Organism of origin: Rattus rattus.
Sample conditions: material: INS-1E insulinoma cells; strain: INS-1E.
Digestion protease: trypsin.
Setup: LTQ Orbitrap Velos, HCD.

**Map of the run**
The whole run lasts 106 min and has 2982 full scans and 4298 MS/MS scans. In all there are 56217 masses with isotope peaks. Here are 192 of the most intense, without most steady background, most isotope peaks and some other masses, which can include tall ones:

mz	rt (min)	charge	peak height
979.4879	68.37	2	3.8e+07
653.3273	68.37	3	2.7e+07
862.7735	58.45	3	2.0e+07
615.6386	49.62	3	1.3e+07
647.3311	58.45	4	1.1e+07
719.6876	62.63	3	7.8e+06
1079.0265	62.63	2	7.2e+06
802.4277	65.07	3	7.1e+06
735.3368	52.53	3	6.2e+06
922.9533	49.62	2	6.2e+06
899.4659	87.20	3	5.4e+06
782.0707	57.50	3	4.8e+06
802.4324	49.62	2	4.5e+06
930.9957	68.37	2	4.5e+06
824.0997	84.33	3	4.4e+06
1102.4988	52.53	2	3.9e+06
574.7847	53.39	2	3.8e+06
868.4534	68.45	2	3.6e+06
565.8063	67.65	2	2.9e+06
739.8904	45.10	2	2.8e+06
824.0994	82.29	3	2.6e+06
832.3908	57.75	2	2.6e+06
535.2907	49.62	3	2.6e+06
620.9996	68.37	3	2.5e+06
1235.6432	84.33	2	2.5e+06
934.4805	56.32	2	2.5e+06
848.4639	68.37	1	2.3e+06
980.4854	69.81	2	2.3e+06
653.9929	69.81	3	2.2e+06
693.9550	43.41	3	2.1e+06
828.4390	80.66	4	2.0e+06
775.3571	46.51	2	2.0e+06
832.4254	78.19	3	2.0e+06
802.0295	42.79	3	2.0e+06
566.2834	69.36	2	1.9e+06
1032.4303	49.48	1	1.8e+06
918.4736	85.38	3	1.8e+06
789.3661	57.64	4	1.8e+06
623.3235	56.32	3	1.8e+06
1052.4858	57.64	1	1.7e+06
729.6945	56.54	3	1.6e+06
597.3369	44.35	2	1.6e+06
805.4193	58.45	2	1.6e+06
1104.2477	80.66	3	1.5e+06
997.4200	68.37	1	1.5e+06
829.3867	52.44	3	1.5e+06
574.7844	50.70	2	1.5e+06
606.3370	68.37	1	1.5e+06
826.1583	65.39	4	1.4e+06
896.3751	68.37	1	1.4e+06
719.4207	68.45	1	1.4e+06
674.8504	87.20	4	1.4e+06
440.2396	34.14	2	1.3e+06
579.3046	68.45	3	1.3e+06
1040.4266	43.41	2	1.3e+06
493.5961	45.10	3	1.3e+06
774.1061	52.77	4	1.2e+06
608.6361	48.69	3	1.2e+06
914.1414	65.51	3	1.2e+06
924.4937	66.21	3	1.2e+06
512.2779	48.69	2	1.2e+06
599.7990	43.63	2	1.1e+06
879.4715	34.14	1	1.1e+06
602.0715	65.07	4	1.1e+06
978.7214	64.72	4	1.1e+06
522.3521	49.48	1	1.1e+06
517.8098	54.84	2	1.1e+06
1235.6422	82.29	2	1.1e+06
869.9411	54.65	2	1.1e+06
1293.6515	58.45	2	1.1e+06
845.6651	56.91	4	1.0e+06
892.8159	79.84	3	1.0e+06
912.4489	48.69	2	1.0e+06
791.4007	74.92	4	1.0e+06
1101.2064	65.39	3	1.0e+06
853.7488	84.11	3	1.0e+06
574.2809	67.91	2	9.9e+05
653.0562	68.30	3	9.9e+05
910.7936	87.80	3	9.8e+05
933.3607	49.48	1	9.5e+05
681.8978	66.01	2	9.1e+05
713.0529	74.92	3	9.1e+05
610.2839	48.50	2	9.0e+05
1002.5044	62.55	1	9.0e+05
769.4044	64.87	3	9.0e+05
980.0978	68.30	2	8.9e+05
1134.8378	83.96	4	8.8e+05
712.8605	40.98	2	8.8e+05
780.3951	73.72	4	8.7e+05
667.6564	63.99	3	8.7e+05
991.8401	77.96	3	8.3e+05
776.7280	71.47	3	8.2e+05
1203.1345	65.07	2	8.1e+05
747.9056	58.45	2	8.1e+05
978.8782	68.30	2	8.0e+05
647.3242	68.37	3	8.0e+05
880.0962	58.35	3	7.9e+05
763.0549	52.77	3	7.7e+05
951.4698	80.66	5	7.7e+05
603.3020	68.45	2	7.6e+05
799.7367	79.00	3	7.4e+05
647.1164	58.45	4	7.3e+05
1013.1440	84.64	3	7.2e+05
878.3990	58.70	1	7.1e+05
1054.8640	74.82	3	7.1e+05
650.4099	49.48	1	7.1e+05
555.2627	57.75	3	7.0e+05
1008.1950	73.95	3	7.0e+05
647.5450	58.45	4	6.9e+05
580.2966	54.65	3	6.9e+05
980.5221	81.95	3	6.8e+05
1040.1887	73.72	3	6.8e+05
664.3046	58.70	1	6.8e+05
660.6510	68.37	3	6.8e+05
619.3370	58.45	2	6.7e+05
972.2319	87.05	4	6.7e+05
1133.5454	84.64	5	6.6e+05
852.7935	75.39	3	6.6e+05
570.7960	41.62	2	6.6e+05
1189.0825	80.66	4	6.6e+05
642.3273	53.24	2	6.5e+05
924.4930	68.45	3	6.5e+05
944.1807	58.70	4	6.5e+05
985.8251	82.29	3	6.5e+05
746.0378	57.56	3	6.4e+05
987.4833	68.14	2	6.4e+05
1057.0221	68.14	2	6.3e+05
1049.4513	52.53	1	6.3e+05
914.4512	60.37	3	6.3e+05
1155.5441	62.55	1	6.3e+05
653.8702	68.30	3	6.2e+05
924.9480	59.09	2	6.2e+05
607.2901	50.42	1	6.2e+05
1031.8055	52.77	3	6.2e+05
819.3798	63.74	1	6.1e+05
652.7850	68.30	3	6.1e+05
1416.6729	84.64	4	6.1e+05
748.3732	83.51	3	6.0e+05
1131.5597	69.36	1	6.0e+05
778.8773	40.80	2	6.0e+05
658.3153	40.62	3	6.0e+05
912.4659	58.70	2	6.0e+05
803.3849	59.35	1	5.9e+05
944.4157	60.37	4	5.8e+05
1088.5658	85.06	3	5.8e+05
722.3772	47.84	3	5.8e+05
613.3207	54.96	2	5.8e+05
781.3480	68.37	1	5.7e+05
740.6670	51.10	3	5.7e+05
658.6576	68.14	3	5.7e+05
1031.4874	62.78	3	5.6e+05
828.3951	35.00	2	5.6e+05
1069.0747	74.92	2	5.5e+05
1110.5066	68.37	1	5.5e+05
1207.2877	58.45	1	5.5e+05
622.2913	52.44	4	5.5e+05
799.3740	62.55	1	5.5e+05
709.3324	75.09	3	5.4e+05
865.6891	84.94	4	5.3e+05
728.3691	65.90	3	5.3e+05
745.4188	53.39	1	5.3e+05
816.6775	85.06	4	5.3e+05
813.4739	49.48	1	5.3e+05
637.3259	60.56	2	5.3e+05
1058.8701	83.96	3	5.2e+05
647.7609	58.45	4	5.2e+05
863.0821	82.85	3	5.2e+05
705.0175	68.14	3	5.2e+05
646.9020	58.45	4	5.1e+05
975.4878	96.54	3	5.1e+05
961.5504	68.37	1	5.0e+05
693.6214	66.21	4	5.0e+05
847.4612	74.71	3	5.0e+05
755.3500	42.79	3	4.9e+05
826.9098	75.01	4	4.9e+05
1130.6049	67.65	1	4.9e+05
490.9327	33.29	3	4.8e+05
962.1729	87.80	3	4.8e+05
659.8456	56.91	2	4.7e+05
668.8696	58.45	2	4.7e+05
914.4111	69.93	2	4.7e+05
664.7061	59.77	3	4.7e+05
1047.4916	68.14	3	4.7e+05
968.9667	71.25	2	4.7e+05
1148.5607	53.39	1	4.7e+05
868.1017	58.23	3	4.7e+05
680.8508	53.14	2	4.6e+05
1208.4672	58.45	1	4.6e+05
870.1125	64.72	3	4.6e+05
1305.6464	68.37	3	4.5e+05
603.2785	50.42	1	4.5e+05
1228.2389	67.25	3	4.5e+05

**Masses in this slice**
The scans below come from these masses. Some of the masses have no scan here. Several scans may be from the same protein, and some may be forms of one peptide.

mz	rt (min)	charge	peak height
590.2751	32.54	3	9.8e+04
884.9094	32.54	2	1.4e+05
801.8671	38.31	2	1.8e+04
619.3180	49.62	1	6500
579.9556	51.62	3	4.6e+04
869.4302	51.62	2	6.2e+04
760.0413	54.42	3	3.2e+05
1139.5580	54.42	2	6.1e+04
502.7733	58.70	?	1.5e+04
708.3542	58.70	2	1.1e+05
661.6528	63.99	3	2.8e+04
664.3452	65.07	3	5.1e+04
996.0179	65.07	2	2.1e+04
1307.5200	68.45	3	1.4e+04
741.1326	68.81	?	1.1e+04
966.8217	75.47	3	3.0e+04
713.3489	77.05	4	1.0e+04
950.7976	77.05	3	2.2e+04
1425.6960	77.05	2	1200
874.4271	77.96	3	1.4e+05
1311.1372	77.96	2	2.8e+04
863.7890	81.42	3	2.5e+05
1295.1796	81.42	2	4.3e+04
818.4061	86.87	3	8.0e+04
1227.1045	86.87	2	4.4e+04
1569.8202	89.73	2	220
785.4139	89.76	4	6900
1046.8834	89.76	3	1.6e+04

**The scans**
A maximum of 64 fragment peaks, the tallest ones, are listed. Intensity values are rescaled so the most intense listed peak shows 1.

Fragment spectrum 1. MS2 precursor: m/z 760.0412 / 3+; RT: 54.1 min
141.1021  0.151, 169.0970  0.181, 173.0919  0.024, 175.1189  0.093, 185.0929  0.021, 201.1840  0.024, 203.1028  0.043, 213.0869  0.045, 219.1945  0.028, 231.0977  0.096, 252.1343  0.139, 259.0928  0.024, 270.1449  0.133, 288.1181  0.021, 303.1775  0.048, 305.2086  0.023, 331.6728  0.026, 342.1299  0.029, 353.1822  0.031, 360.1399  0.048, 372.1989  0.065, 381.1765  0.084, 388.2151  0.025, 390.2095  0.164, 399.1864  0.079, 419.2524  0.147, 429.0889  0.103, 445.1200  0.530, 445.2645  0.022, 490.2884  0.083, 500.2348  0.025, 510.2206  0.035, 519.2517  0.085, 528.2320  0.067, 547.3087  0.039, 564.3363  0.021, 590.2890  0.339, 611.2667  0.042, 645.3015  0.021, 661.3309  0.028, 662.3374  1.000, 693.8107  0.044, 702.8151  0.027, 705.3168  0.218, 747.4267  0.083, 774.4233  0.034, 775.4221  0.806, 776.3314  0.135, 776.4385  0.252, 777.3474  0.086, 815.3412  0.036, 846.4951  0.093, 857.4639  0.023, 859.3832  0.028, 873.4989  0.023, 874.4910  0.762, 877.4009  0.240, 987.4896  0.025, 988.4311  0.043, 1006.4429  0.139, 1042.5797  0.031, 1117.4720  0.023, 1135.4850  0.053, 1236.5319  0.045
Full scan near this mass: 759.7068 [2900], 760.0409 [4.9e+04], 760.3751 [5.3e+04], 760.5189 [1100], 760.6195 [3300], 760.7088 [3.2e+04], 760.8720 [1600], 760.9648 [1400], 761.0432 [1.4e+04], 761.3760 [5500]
Possible identities:
* [+304.2054]-NAGDLVPATEETADAESGAR - 99%
From: CDKN2A-interacting protein (Cdkn2aip, Q5U2X0, Rattus norvegicus)
Peak annotations:
662.3374 → b4
775.4221 → b5
874.4910 → b6
590.2890 → y6
776.4385 → b5 13C
877.4009 → y9
705.3168 → y7
169.0970 → internal PA
390.2095 → y4
141.1021 → internal PA-CO
419.2524 → b1
252.1343 → internal PAT-H2O
1006.4429 → y10
270.1449 → internal PAT
231.0977 → internal TE
846.4951 → a6
175.1189 → y1
519.2517 → y5
490.2884 → b2
747.4267 → a5
399.1864 → internal PATE
528.2320 → internal PATEE
372.1989 → y4-H2O
1135.4850 → y11
303.1775 → y3
360.1399 → internal TEE
1236.5319 → y12
213.0869 → internal TE-H2O
693.8107 → y14-H2O++
203.1028 → internal TE-CO
988.4311 → y10-H2O
547.3087 → b3
1042.5797 → b8
342.1299 → internal TEE-H2O
859.3832 → y9-H2O
702.8151 → y14++
259.0928 → internal EE
173.0919 → internal AT
1117.4720 → y11-H2O
857.4639 → b6-NH3
305.2086 → tag ion
288.1181 → internal TAD

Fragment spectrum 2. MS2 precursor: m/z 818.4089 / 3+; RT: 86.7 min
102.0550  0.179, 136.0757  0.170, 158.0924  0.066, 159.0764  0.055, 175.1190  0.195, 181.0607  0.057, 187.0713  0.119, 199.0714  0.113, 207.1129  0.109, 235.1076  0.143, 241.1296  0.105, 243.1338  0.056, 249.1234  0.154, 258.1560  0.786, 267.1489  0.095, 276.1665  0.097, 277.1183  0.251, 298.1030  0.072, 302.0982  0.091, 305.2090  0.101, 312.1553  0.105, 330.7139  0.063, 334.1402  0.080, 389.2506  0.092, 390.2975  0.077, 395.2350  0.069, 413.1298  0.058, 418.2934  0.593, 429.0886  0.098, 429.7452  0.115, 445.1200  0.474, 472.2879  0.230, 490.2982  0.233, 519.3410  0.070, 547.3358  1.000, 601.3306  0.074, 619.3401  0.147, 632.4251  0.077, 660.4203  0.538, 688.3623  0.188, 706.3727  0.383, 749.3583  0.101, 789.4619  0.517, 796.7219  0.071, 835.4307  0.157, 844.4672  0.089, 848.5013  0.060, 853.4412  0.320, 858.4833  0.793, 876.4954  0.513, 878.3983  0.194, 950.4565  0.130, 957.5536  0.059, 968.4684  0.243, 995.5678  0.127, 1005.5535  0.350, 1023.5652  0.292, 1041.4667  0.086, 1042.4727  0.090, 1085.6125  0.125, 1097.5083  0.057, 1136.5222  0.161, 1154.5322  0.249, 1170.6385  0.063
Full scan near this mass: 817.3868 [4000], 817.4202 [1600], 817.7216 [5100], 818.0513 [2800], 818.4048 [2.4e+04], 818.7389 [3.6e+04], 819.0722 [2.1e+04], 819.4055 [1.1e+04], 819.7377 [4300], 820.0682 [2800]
Possible identities:
* [+304.2054]-IEIESFFEGEDFSETLTR - 99%
From: Endoplasmic reticulum chaperone BiP (Hspa5, P06761, Rattus norvegicus)
Peak annotations:
547.3358 → b2
858.4833 → b5-H2O
258.1560 → y2-H2O
418.2934 → b1
660.4203 → b3
789.4619 → b4
876.4954 → b5
706.3727 → y6
1005.5535 → b6-H2O
853.4412 → y7
1023.5652 → b6
277.1183 → internal FE
1154.5322 → y10
968.4684 → y8
490.2982 → y4
472.2879 → y4-H2O
175.1190 → y1
688.3623 → y6-H2O
102.0550 → imm. E
1136.5222 → y10-H2O
835.4307 → y7-H2O
249.1234 → internal FE-CO
619.3401 → y5
235.1076 → internal SF
950.4565 → y8-H2O
995.5678 → a6
187.0713 → internal EG
207.1129 → internal SF-CO
305.2090 → tag ion
276.1665 → y2
389.2506 → y3
302.0982 → internal GED
334.1402 → internal FEG
632.4251 → a3
390.2975 → a1
601.3306 → y5-H2O
519.3410 → a2
158.0924 → y1-NH3
1170.6385 → b7
848.5013 → a5
1097.5083 → y9
243.1338 → internal EI
159.0764 → internal EG-CO

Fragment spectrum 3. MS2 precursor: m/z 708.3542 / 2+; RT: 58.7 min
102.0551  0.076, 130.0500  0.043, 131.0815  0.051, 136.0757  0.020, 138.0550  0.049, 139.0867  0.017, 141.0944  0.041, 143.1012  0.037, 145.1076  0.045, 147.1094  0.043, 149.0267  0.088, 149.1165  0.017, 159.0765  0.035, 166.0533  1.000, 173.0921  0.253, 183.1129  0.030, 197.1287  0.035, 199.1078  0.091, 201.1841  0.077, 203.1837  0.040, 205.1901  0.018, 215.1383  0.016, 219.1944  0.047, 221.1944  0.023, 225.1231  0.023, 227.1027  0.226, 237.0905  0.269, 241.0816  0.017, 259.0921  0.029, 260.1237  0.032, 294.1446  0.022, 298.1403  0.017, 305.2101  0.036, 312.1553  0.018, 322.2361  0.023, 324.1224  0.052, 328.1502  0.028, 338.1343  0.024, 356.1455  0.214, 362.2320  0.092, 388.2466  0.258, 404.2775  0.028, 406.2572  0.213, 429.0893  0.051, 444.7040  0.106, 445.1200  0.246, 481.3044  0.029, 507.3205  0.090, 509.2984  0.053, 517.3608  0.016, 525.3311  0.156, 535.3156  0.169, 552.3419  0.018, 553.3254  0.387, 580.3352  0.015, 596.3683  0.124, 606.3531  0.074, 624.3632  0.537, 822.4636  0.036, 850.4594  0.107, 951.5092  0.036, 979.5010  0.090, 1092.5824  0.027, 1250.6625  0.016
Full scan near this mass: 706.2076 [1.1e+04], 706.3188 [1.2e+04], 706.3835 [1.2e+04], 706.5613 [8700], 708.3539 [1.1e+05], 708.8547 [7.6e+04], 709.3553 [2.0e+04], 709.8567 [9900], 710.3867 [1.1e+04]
Possible identities:
* [+304.2054]-TFAPEEISAM[+15.9949] - 99%
From: Endoplasmic reticulum chaperone BiP (Hspa5, P06761, Rattus norvegicus)
Peak annotations:
166.0533 → y1
624.3632 → b3
553.3254 → b2
237.0905 → y2
173.0921 → y2-CH4SO
227.1027 → internal PE
356.1455 → internal PEE
406.2572 → b1
535.3156 → b2-H2O
525.3311 → a2
596.3683 → a3
850.4594 → b5
199.1078 → internal PE-CO
979.5010 → b6
102.0551 → imm. E
606.3531 → b3-H2O
324.1224 → y3
131.0815 → internal SA-CO
305.2101 → tag ion
822.4636 → a5
951.5092 → a6
159.0765 → internal SA
260.1237 → y3-CH4SO
259.0921 → internal EE
1092.5824 → b7
338.1343 → internal PEE-H2O
298.1403 → internal APE
241.0816 → internal EE-H2O
1250.6625 → b9

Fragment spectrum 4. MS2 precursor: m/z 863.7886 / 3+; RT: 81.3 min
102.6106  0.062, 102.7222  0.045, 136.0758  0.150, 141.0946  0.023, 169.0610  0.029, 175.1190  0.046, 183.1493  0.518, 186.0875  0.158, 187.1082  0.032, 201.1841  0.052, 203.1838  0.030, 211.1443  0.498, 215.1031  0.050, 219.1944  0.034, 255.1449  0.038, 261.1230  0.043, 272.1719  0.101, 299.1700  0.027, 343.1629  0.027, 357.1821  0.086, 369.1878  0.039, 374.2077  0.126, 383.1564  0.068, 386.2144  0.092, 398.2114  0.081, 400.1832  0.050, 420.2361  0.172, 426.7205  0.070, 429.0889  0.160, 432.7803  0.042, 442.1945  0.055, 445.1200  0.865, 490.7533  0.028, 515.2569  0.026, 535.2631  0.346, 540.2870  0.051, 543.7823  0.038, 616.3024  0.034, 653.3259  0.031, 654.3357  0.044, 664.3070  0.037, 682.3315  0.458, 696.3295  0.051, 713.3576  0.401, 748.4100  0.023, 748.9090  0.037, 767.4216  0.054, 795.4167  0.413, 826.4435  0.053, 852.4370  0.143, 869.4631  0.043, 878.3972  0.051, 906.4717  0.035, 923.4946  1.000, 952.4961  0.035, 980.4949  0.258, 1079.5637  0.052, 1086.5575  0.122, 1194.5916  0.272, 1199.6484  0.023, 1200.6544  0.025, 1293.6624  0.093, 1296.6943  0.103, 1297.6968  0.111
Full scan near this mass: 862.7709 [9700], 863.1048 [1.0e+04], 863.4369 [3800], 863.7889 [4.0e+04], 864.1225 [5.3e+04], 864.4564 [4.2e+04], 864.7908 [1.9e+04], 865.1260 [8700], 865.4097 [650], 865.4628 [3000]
Possible identities:
* [+304.2054]-DDFLGQVDVPLYPLPTENPR - 99%
From: E3 ubiquitin-protein ligase NEDD4 (Nedd4, Q62940, Rattus norvegicus)
Peak annotations:
923.4946 → y8
183.1493 → internal PL-CO
211.1443 → internal PL
682.3315 → b3
795.4167 → b4
713.3576 → y6
535.2631 → b2
1194.5916 → b8
980.4949 → b6
420.2361 → b1
186.0875 → internal GQ
136.0758 → imm. Y
852.4370 → b5
374.2077 → internal PLY
1086.5575 → y9
1297.6968 → y11 13C
1296.6943 → y11
272.1719 → y2
1293.6624 → b9
386.2144 → y3
357.1821 → y6++
442.1945 → internal PTEN
767.4216 → a4
826.4435 → y7
1079.5637 → b7
696.3295 → y6-NH3
215.1031 → internal VD
400.1832 → internal GQVD
175.1190 → y1
654.3357 → a3
869.4631 → y15++
261.1230 → internal YP
369.1878 → y3-NH3
255.1449 → y2-NH3
543.7823 → y9++
906.4717 → y8-NH3
952.4961 → a6
616.3024 → y5
187.1082 → internal VD-CO
299.1700 → internal LGQ
343.1629 → internal QVD
515.2569 → y4
1200.6544 → y10 13C
1199.6484 → y10

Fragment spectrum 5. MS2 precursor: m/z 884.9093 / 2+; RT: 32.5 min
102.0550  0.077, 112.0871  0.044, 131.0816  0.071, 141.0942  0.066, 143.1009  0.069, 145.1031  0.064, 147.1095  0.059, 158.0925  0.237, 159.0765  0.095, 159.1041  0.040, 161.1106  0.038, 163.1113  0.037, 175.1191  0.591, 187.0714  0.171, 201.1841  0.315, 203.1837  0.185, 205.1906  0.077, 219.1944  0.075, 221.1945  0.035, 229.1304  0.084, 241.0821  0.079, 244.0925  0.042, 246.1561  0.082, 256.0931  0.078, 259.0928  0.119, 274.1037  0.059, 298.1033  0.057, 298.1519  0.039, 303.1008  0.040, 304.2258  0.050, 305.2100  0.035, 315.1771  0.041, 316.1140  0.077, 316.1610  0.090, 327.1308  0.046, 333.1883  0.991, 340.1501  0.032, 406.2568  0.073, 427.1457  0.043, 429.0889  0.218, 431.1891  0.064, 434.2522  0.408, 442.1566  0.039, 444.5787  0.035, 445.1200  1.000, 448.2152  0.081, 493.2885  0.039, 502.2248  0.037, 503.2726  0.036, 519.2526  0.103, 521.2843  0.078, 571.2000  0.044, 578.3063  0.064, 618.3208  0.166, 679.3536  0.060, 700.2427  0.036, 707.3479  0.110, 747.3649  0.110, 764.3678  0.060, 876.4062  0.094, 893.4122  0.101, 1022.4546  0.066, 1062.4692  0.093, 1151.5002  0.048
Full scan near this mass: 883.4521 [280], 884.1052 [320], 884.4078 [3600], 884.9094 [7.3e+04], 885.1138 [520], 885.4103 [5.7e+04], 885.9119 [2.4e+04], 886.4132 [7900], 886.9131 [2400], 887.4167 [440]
Possible identities:
* [+304.2054]-ESGEGEEEVADSAR - 99%
From: Leucine rich repeat containing 47 (Lrrc47, F1LT49, Rattus norvegicus)
Peak annotations:
333.1883 → y3
175.1191 → y1
434.2522 → b1
158.0925 → y1-NH3
187.0714 → internal GE
618.3208 → y6
259.0928 → internal EE
707.3479 → b4
747.3649 → y7
519.2526 → y5
893.4122 → b6
159.0765 → internal SA
876.4062 → y8
1062.4692 → y10
316.1610 → y3-NH3
229.1304 → y2-NH3
246.1561 → y2
448.2152 → y4
241.0821 → internal EE-H2O
521.2843 → b2
256.0931 → internal SGE-H2O
102.0550 → imm. E
316.1140 → internal EGE
406.2568 → a1
131.0816 → internal SA-CO
1022.4546 → b7
578.3063 → b3
431.1891 → y4-NH3
679.3536 → a4
764.3678 → b5
274.1037 → internal SGE
298.1033 → internal EGE-H2O
1151.5002 → b8
112.0871 → imm. R-NH3
244.0925 → internal GEG
315.1771 → y3-H2O
493.2885 → a2
502.2248 → y5-NH3
503.2726 → b2-H2O
305.2100 → tag ion

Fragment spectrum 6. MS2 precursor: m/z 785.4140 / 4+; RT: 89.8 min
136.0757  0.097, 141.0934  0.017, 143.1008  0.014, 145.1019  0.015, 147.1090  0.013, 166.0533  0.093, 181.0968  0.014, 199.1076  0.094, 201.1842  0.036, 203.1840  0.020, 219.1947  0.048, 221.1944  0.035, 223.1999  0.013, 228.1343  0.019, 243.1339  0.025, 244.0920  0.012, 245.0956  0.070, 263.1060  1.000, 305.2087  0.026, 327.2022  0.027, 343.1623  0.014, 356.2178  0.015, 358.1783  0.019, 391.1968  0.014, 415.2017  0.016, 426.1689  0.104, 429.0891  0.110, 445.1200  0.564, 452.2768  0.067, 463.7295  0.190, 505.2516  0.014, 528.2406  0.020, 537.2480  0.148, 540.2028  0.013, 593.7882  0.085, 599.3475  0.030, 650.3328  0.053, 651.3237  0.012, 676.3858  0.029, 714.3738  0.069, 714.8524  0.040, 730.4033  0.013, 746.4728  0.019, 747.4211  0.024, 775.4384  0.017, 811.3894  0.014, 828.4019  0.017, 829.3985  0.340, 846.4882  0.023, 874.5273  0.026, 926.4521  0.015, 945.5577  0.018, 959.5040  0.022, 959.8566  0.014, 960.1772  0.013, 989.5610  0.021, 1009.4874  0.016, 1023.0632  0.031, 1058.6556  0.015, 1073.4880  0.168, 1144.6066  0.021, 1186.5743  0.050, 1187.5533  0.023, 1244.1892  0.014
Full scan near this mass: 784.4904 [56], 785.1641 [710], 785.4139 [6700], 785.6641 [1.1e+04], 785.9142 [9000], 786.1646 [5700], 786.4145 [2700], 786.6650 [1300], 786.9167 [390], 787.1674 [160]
Possible identities:
* [+304.2054]-FFDDPM[+15.9949]LLELAK[+304.2054]QDVVLNYPM[+15.9949] - 99%
From: 116 kDa U5 small nuclear ribonucleoprotein component (Eftud2, F1LM66, Rattus norvegicus)
Peak annotations:
263.1060 → y2
829.3985 → b4
1073.4880 → b6
426.1689 → y3
136.0757 → imm. Y
199.1076 → y2-CH4SO
166.0533 → y1
245.0956 → y2-H2O
714.3738 → b3
452.2768 → b1
1186.5743 → b7
1023.0632 → b12++
599.3475 → b2
676.3858 → internal K[+304.2054]QD
327.2022 → internal VLN
305.2087 → tag ion
243.1339 → internal LE
747.4211 → internal AK[+304.2054]QD
1144.6066 → b14++
228.1343 → internal LN
746.4728 → internal ELAK[+304.2054]
358.1783 → internal PM[+15.9949]L
1009.4874 → b6-CH4SO
926.4521 → b5
356.2178 → internal LLE
811.3894 → b4-H2O
343.1623 → internal QDV
391.1968 → internal LNY
540.2028 → y4
244.0920 → internal QD

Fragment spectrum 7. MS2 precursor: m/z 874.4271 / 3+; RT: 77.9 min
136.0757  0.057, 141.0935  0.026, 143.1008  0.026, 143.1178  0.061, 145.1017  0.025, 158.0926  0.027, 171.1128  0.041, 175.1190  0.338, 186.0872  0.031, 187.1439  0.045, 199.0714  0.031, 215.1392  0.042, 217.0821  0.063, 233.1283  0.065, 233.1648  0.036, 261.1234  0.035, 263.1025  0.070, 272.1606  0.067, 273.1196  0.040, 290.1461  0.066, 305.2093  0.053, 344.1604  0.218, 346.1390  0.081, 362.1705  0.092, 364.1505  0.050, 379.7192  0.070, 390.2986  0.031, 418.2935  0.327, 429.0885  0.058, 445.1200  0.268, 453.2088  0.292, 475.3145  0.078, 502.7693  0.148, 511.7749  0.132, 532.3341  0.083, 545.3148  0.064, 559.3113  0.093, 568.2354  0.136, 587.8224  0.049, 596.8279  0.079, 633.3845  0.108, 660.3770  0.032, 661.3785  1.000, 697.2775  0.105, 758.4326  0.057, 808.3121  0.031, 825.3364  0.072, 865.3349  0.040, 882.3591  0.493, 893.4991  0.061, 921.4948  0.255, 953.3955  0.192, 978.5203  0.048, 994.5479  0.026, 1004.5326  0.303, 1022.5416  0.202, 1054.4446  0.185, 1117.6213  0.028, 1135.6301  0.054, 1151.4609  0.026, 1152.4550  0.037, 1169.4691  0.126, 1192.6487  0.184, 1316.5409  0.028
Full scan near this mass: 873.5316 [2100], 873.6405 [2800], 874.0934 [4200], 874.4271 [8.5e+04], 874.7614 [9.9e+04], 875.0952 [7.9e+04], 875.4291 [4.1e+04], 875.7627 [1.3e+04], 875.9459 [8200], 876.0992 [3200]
Possible identities:
* [+304.2054]-IGGEPYTLGLFDTAGQEDYDR - 99%
From: Cell division control protein 42 homolog (Cdc42, Q8CFN2, Rattus norvegicus)
Peak annotations:
661.3785 → b4
882.3591 → y7
175.1190 → y1
418.2935 → b1
1004.5326 → b7-H2O
453.2088 → y3
921.4948 → b6
344.1604 → internal PYT-H2O
1022.5416 → b7
953.3955 → y8
1054.4446 → y9
1192.6487 → b9
568.2354 → y4
1169.4691 → y10
633.3845 → a4
697.2775 → y5
362.1705 → internal PYT
532.3341 → b3
346.1390 → internal FDT-H2O
475.3145 → b2
825.3364 → y6
263.1025 → internal FD
272.1606 → internal TLG
290.1461 → y2
233.1283 → internal PY-CO
217.0821 → internal DT
143.1178 → internal LG-CO
893.4991 → a6
136.0757 → imm. Y
758.4326 → b5
1135.6301 → b8
305.2093 → tag ion
364.1505 → internal FDT
187.1439 → internal TL-CO
215.1392 → internal TL
171.1128 → internal LG
273.1196 → y2-NH3
865.3349 → y7-NH3
1152.4550 → y10-NH3
261.1234 → internal PY
390.2986 → a1
199.0714 → internal DT-H2O
808.3121 → y6-NH3
186.0872 → internal GQ
1316.5409 → y11
1117.6213 → b8-H2O
158.0926 → y1-NH3
1151.4609 → y10-H2O
994.5479 → a7

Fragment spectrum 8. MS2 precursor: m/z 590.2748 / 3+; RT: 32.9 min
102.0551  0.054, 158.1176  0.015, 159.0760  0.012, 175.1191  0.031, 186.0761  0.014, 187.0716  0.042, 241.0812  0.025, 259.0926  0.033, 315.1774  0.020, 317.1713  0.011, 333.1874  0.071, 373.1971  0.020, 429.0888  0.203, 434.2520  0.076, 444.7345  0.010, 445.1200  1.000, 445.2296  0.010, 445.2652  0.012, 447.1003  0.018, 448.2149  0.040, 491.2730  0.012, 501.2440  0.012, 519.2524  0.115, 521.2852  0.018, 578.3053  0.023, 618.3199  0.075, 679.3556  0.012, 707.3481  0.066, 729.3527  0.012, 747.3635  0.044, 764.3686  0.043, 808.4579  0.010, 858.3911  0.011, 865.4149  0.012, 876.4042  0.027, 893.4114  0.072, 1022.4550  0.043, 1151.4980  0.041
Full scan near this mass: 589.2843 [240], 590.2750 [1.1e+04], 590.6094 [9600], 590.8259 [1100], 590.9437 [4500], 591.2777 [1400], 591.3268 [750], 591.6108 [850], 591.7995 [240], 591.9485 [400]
Same neutral mass as scan 5, in a different charge state and at about the same time. Recurring here: scan 5's b8, y1, y3, y4, y5, y6, y7 and y8.
Possible identities:
* [+304.2054]-ESGEGEEEVADSAR - 99%
From: Leucine rich repeat containing 47 (Lrrc47, F1LT49, Rattus norvegicus)
Peak annotations:
519.2524 → y5
434.2520 → b1
618.3199 → y6
893.4114 → b6
333.1874 → y3
707.3481 → b4
102.0551 → imm. E
747.3635 → y7
1022.4550 → b7
764.3686 → b5
1151.4980 → b8
448.2149 → y4
175.1191 → y1
876.4042 → y8
578.3053 → b3
315.1774 → y3-H2O
521.2852 → b2
679.3556 → a4
729.3527 → y7-H2O
865.4149 → a6
501.2440 → y5-H2O
858.3911 → y8-H2O

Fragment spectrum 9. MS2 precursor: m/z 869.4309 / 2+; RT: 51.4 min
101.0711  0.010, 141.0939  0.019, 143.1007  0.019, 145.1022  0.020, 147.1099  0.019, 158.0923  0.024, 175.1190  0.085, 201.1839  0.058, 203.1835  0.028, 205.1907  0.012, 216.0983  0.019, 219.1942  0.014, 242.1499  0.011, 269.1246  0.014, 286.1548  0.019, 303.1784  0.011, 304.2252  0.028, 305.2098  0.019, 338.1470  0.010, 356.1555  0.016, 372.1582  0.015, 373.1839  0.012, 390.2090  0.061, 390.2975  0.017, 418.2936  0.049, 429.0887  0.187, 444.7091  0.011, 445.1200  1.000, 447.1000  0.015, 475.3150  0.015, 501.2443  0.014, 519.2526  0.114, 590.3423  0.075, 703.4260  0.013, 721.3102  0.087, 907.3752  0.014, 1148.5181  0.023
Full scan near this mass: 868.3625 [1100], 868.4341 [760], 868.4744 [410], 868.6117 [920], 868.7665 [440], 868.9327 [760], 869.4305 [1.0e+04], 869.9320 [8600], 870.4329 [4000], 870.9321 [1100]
Possible identities:
* [+304.2054]-LGDLQADSDESQR - 99%
From: Unconventional myosin-XVIIIa (Myo18a, D3ZFD0, Rattus norvegicus)
Peak annotations:
519.2526 → y4
721.3102 → y6
175.1190 → y1
590.3423 → b3
390.2090 → y3
418.2936 → b1
158.0923 → y1-NH3
1148.5181 → y10
305.2098 → tag ion
286.1548 → y2-NH3
390.2975 → a1
475.3150 → b2
907.3752 → y8
501.2443 → y4-H2O
703.4260 → b4
373.1839 → y3-NH3
303.1784 → y2
101.0711 → imm. Q

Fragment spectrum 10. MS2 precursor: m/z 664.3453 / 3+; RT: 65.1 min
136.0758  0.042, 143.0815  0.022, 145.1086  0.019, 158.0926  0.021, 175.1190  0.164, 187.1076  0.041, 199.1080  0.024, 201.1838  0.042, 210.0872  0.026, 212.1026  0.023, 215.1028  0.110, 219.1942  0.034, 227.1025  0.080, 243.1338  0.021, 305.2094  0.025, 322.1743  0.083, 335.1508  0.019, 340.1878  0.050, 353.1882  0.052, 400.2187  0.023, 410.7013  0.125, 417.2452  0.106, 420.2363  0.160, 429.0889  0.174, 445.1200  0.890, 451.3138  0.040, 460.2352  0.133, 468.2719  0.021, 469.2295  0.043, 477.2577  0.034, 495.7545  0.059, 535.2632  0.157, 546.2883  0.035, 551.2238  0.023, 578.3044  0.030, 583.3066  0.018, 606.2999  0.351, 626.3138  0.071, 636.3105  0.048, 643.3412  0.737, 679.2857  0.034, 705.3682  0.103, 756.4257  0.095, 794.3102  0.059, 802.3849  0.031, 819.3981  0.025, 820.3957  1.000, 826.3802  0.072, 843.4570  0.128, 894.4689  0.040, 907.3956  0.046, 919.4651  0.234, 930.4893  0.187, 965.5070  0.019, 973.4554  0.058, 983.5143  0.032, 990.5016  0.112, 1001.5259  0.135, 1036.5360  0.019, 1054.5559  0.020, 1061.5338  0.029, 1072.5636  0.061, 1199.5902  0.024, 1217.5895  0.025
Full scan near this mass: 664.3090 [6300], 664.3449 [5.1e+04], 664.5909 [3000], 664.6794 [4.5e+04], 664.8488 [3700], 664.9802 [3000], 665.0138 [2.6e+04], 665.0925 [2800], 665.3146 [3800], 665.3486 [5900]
Possible identities:
* [+304.2054]-DGEVDVAASSIPELER - 99%
From: Bromodomain adjacent to zinc finger domain, 2A (Baz2a, A0ABK0LBX1, Rattus norvegicus)
Peak annotations:
820.3957 → b5
643.3412 → y5
606.2999 → b3
919.4651 → b6
930.4893 → y8
175.1190 → y1
420.2363 → b1
1001.5259 → y9
843.4570 → y7
990.5016 → b7
215.1028 → internal VD
417.2452 → y3
705.3682 → b4
756.4257 → y6
322.1743 → y5++
227.1025 → internal PE
626.3138 → y5-NH3
1072.5636 → y10
340.1878 → internal IPE
469.2295 → internal PELE
187.1076 → internal VD-CO
546.2883 → y4
477.2577 → b2
983.5143 → y9-H2O
802.3849 → b5-H2O
578.3044 → a3
1061.5338 → b8
305.2094 → tag ion
1217.5895 → b10-H2O
199.1080 → internal PE-CO
400.2187 → y3-NH3
143.0815 → internal AA
243.1338 → internal EL
158.0926 → y1-NH3
1054.5559 → y10-H2O

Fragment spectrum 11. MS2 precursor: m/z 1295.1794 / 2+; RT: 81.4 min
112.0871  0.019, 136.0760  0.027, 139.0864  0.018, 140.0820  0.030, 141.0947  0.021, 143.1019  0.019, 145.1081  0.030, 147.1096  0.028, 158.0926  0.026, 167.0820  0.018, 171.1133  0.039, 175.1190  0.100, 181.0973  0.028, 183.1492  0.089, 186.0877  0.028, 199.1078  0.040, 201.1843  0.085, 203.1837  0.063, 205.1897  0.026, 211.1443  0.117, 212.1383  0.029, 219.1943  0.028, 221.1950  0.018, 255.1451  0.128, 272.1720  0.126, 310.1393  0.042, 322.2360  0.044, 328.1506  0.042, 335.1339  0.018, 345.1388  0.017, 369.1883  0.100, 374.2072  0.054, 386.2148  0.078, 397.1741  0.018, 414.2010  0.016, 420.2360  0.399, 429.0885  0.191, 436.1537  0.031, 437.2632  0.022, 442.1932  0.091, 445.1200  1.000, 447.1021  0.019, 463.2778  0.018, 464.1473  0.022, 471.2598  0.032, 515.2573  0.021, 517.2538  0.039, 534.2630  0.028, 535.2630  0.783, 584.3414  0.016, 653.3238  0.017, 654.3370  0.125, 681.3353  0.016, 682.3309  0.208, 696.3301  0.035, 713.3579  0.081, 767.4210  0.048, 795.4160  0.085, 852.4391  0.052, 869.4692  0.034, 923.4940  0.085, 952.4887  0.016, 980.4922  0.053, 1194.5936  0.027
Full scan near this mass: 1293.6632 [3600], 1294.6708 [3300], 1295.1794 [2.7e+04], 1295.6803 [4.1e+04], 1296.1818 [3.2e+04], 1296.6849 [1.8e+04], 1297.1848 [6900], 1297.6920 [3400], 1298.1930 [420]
The same neutral mass as scan 4, at another charge and at about the same time. Recurring here: scan 4's b8, y1, y2, y3, y4, y6, y8 and y15++.
Possible identities:
* [+304.2054]-DDFLGQVDVPLYPLPTENPR - 99%
From: E3 ubiquitin-protein ligase NEDD4 (Nedd4, Q62940, Rattus norvegicus)
Peak annotations:
535.2630 → b2
420.2360 → b1
682.3309 → b3
255.1451 → y2-NH3
272.1720 → y2
654.3370 → a3
211.1443 → internal PL
175.1190 → y1
369.1883 → y3-NH3
442.1932 → internal PTEN
183.1492 → internal PL-CO
795.4160 → b4
923.4940 → y8
713.3579 → y6
386.2148 → y3
374.2072 → internal PLY
980.4922 → b6
852.4391 → b5
767.4210 → a4
328.1506 → internal PTE
310.1393 → internal PTE-H2O
199.1078 → internal PT
517.2538 → b2-H2O
171.1133 → internal LG
696.3301 → y6-NH3
869.4692 → y15++
471.2598 → internal PLYP
181.0973 → internal PT-H2O
186.0877 → internal GQ
1194.5936 → b8
136.0760 → imm. Y
158.0926 → y1-NH3
515.2573 → y4
112.0871 → imm. R-NH3
345.1388 → internal TEN
584.3414 → internal PLYPL

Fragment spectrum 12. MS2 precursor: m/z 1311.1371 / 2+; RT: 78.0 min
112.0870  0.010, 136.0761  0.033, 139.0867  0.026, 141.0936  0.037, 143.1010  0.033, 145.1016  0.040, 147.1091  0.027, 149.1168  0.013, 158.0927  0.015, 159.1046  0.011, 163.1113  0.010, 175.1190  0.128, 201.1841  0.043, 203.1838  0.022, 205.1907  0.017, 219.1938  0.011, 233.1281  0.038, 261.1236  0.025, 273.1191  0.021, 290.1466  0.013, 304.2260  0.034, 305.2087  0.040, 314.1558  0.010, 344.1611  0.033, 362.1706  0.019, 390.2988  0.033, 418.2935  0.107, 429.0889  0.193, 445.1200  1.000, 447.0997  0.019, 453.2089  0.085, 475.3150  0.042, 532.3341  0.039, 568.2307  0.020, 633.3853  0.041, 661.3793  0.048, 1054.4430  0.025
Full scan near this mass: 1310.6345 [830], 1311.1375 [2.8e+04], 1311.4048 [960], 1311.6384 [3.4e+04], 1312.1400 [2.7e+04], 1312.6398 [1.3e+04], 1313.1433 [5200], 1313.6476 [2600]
Same neutral mass as scan 7, in a different charge state and at about the same time. Recurring here: scan 7's b2, b3, b4, y1, y2, y3, y4 and y9.
Possible identities:
* [+304.2054]-IGGEPYTLGLFDTAGQEDYDR - 90%
From: Cell division control protein 42 homolog (Cdc42, Q8CFN2, Rattus norvegicus)
Peak annotations:
175.1190 → y1
418.2935 → b1
453.2089 → y3
661.3793 → b4
475.3150 → b2
633.3853 → a4
305.2087 → tag ion
532.3341 → b3
390.2988 → a1
344.1611 → internal PYT-H2O
136.0761 → imm. Y
1054.4430 → y9
273.1191 → y2-NH3
568.2307 → y4
362.1706 → internal PYT
158.0927 → y1-NH3
290.1466 → y2
112.0870 → imm. R-NH3

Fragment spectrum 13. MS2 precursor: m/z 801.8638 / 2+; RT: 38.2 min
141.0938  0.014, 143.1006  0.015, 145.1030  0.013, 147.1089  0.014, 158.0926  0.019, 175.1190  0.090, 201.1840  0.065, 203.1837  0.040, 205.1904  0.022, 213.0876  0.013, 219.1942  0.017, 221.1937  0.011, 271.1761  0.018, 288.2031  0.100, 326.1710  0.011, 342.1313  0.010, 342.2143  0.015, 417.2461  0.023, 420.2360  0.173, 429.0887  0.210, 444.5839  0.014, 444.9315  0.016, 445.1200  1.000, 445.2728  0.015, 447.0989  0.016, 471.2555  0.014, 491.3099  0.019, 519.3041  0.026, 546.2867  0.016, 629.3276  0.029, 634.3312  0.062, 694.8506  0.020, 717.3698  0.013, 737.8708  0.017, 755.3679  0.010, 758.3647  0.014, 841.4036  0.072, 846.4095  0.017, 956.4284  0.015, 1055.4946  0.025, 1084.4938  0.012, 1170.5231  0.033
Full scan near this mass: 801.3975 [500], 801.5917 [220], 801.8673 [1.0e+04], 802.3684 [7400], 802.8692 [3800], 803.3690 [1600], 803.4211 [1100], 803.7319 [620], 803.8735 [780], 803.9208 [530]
Possible identities:
* [+304.2054]-DVDM[+15.9949]EM[+15.9949]EEIR - 95%
From: Solute carrier family 2, facilitated glucose transporter member 5 (Slc2a5, P43427, Rattus norvegicus)
Peak annotations:
420.2360 → b1
288.2031 → y2
175.1190 → y1
634.3312 → b3
629.3276 → y5-CH4SO
519.3041 → b2
417.2461 → y3
158.0926 → y1-NH3
491.3099 → a2
271.1761 → y2-NH3
846.4095 → b5-CH4SO
546.2867 → y4
758.3647 → y6-CH4SO
717.3698 → b4-CH4SO

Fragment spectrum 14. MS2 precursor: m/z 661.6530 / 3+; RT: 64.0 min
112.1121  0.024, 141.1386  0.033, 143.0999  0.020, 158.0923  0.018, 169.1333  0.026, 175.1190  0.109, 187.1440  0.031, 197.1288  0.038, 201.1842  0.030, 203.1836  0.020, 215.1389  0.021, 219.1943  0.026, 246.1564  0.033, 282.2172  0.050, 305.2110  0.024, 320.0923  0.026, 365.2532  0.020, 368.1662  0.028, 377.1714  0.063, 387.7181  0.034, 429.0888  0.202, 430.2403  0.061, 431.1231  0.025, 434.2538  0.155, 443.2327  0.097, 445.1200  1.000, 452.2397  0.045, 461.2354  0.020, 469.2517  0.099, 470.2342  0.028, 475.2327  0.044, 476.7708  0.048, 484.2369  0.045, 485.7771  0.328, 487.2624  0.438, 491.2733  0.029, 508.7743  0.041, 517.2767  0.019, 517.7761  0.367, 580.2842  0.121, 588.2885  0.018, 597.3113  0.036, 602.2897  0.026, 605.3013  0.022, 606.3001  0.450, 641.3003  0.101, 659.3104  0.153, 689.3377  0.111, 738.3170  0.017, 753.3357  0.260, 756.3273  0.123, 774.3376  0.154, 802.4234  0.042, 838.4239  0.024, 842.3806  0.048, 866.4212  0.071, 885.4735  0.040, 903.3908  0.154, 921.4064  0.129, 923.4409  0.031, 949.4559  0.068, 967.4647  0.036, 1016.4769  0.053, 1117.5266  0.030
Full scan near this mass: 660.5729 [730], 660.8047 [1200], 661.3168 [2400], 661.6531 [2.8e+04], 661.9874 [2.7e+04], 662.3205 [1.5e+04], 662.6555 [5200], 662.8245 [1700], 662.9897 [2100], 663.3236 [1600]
Possible identities:
* [+304.2054]-EGDM[+15.9949]LTLFD[-18.0106]GDGPSAR - 85%
From: Seizure 6-like protein 2 (Sez6l2, A6I9J3, Rattus norvegicus)
Peak annotations:
606.3001 → b3
487.2624 → y5
753.3357 → b4
434.2538 → b1
903.3908 → y9
659.3104 → y7
756.3273 → y8
689.3377 → b4-CH4SO
175.1190 → y1
641.3003 → y7-H2O
469.2517 → y5-H2O
866.4212 → b5
949.4559 → b6-H2O
430.2403 → y4
1016.4769 → y10
802.4234 → b5-CH4SO
197.1288 → internal LT-H2O
967.4647 → b6
246.1564 → y2
187.1440 → internal LT-CO
1117.5266 → y11
491.2733 → b2
470.2342 → y5-NH3
602.2897 → y6
320.0923 → internal GDM[+15.9949]
305.2110 → tag ion
838.4239 → a5
215.1389 → internal LT
158.0923 → y1-NH3
588.2885 → b3-H2O
738.3170 → y8-H2O

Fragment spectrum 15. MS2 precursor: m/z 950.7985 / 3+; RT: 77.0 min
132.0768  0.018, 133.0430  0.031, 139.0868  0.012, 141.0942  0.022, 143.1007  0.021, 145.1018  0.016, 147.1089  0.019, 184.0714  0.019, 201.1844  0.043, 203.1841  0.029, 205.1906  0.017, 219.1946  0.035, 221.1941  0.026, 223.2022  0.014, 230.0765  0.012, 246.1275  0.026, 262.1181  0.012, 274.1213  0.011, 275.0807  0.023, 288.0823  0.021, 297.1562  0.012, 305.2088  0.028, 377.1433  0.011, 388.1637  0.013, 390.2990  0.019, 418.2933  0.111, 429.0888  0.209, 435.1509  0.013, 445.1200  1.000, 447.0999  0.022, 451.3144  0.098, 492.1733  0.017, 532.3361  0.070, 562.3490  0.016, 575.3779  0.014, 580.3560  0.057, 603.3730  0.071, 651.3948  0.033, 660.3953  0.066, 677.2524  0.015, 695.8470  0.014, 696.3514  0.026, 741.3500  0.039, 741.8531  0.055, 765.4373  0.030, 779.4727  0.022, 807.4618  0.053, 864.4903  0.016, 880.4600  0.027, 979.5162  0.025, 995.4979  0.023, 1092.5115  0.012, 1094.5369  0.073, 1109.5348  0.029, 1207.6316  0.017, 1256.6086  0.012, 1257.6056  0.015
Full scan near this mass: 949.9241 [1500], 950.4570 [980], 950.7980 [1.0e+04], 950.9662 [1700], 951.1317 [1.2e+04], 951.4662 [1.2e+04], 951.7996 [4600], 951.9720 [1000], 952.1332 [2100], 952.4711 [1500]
Possible identities:
* [+304.2054]-INAGFGDDLNC[+57.0215]IFNDDNAEK[+304.2054] - 99%
From: DNA-directed RNA polymerase subunit (Polr2a, D4A5A6, Rattus norvegicus)
Peak annotations:
418.2933 → b1
451.3144 → y1
1094.5369 → b8
603.3730 → b3
532.3361 → b2
660.3953 → b4
580.3560 → y2
807.4618 → b5
651.3948 → y3
133.0430 → imm. C(cam)
765.4373 → y4
1109.5348 → y7
305.2088 → tag ion
880.4600 → y5
979.5162 → b7
995.4979 → y6
779.4727 → a5
288.0823 → internal GDD
390.2990 → a1
1207.6316 → b9
492.1733 → internal FNDD
864.4903 → b6
562.3490 → y2-H2O
1257.6056 → y8 13C
575.3779 → a3
388.1637 → internal LNC[+57.0215]
435.1509 → internal FGDD
262.1181 → internal GFG
1092.5115 → y7-NH3
1256.6086 → y8
377.1433 → internal FND

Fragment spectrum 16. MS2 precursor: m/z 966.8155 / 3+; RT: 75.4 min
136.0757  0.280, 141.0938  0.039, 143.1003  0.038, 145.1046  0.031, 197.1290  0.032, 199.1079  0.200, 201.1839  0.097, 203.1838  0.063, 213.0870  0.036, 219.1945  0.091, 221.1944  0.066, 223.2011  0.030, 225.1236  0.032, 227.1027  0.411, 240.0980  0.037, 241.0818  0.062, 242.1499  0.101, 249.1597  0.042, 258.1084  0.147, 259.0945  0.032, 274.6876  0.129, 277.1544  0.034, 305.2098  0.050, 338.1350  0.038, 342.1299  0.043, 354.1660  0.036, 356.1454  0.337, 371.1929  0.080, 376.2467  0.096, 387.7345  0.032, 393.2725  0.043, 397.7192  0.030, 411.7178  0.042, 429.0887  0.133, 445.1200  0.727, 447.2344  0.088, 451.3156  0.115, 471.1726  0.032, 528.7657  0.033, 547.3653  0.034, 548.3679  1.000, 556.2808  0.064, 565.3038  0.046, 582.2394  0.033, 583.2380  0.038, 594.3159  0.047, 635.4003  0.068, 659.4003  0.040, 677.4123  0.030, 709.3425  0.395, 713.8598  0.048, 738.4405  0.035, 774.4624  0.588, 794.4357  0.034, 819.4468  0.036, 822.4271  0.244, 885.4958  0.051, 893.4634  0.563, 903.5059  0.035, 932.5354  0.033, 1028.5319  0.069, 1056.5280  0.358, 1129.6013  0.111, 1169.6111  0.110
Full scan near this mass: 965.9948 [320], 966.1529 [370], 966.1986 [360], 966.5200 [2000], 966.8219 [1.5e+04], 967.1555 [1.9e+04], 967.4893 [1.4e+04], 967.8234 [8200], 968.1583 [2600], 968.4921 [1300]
Possible identities:
* [+304.2054]-AW[+31.9898]DIAYLQEIDDPEEPEPK[+304.2054] - 90%
From: WD repeat-containing protein 3 (Wdr3, A6K3F8, Rattus norvegicus)
Peak annotations:
548.3679 → y2
774.4624 → y4
893.4634 → b5
227.1027 → internal PE
709.3425 → b3
1056.5280 → b6
356.1454 → internal PEE
136.0757 → imm. Y
822.4271 → b4
199.1079 → internal PE-CO
258.1084 → internal QE
274.6876 → y2++
451.3156 → y1
1129.6013 → y7
1169.6111 → b7
242.1499 → internal LQ
376.2467 → b1
371.1929 → internal LQE
1028.5319 → a6
241.0818 → internal EE-H2O
885.4958 → y5-H2O
305.2098 → tag ion
594.3159 → b2
565.3038 → y7++
342.1299 → internal DPE
249.1597 → internal YL-CO
659.4003 → y3-H2O
338.1350 → internal PEE-H2O
240.0980 → internal QE-H2O
213.0870 → internal DP
903.5059 → y5
794.4357 → a4
277.1544 → internal YL
582.2394 → internal PEEPE
259.0945 → internal EE
471.1726 → internal DPEE
387.7345 → y4++
677.4123 → y3

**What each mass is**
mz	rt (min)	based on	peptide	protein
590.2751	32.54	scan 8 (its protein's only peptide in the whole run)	[+304.2054]-ESGEGEEEVADSAR	Lrrc47 (rests on one peptide)
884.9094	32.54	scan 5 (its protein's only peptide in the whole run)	[+304.2054]-ESGEGEEEVADSAR	Lrrc47 (rests on one peptide)
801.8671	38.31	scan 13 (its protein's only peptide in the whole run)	[+304.2054]-DVDM[+15.9949]EM[+15.9949]EEIR	Slc2a5 (rests on one peptide)
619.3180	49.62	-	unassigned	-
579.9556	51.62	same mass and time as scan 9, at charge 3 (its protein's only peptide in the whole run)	[+304.2054]-LGDLQADSDESQR	Myo18a (rests on one peptide)
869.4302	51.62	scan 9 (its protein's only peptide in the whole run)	[+304.2054]-LGDLQADSDESQR	Myo18a (rests on one peptide)
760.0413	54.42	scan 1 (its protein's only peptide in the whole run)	[+304.2054]-NAGDLVPATEETADAESGAR	Cdkn2aip (rests on one peptide)
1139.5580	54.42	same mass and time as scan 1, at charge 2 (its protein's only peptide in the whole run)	[+304.2054]-NAGDLVPATEETADAESGAR	Cdkn2aip (rests on one peptide)
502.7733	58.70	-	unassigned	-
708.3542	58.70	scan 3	[+304.2054]-TFAPEEISAM[+15.9949]	Hspa5
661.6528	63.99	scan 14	[+304.2054]-EGDM[+15.9949]LTLFD[-18.0106]GDGPSAR	Sez6l2
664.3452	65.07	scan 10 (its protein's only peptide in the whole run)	[+304.2054]-DGEVDVAASSIPELER	Baz2a (rests on one peptide)
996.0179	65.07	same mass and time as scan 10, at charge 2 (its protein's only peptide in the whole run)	[+304.2054]-DGEVDVAASSIPELER	Baz2a (rests on one peptide)
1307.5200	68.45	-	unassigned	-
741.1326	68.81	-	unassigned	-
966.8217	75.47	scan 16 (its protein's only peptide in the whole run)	[+304.2054]-AW[+31.9898]DIAYLQEIDDPEEPEPK[+304.2054]	Wdr3 (rests on one peptide)
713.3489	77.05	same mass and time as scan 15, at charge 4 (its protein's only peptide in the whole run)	[+304.2054]-INAGFGDDLNC[+57.0215]IFNDDNAEK[+304.2054]	Polr2a (rests on one peptide)
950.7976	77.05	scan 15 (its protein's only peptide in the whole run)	[+304.2054]-INAGFGDDLNC[+57.0215]IFNDDNAEK[+304.2054]	Polr2a (rests on one peptide)
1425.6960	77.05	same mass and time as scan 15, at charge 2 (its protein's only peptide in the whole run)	[+304.2054]-INAGFGDDLNC[+57.0215]IFNDDNAEK[+304.2054]	Polr2a (rests on one peptide)
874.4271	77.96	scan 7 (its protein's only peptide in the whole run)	[+304.2054]-IGGEPYTLGLFDTAGQEDYDR	Cdc42 (rests on one peptide)
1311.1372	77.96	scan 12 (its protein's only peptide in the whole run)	[+304.2054]-IGGEPYTLGLFDTAGQEDYDR	Cdc42 (rests on one peptide)
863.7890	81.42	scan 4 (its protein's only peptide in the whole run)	[+304.2054]-DDFLGQVDVPLYPLPTENPR	Nedd4 (rests on one peptide)
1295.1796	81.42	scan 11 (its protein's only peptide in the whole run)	[+304.2054]-DDFLGQVDVPLYPLPTENPR	Nedd4 (rests on one peptide)
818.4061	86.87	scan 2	[+304.2054]-IEIESFFEGEDFSETLTR	Hspa5
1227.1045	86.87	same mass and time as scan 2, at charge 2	[+304.2054]-IEIESFFEGEDFSETLTR	Hspa5
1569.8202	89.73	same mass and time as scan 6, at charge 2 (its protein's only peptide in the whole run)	[+304.2054]-FFDDPM[+15.9949]LLELAK[+304.2054]QDVVLNYPM[+15.9949]	Eftud2 (rests on one peptide)
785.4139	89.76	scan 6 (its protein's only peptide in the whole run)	[+304.2054]-FFDDPM[+15.9949]LLELAK[+304.2054]QDVVLNYPM[+15.9949]	Eftud2 (rests on one peptide)
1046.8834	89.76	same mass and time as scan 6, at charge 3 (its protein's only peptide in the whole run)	[+304.2054]-FFDDPM[+15.9949]LLELAK[+304.2054]QDVVLNYPM[+15.9949]	Eftud2 (rests on one peptide)

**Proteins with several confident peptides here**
- Scans 2 and 3: 2 peptides of Endoplasmic reticulum chaperone BiP (Hspa5, P06761, Rattus norvegicus). These scans cover residues 139-148 and 307-324 of its 654 residues.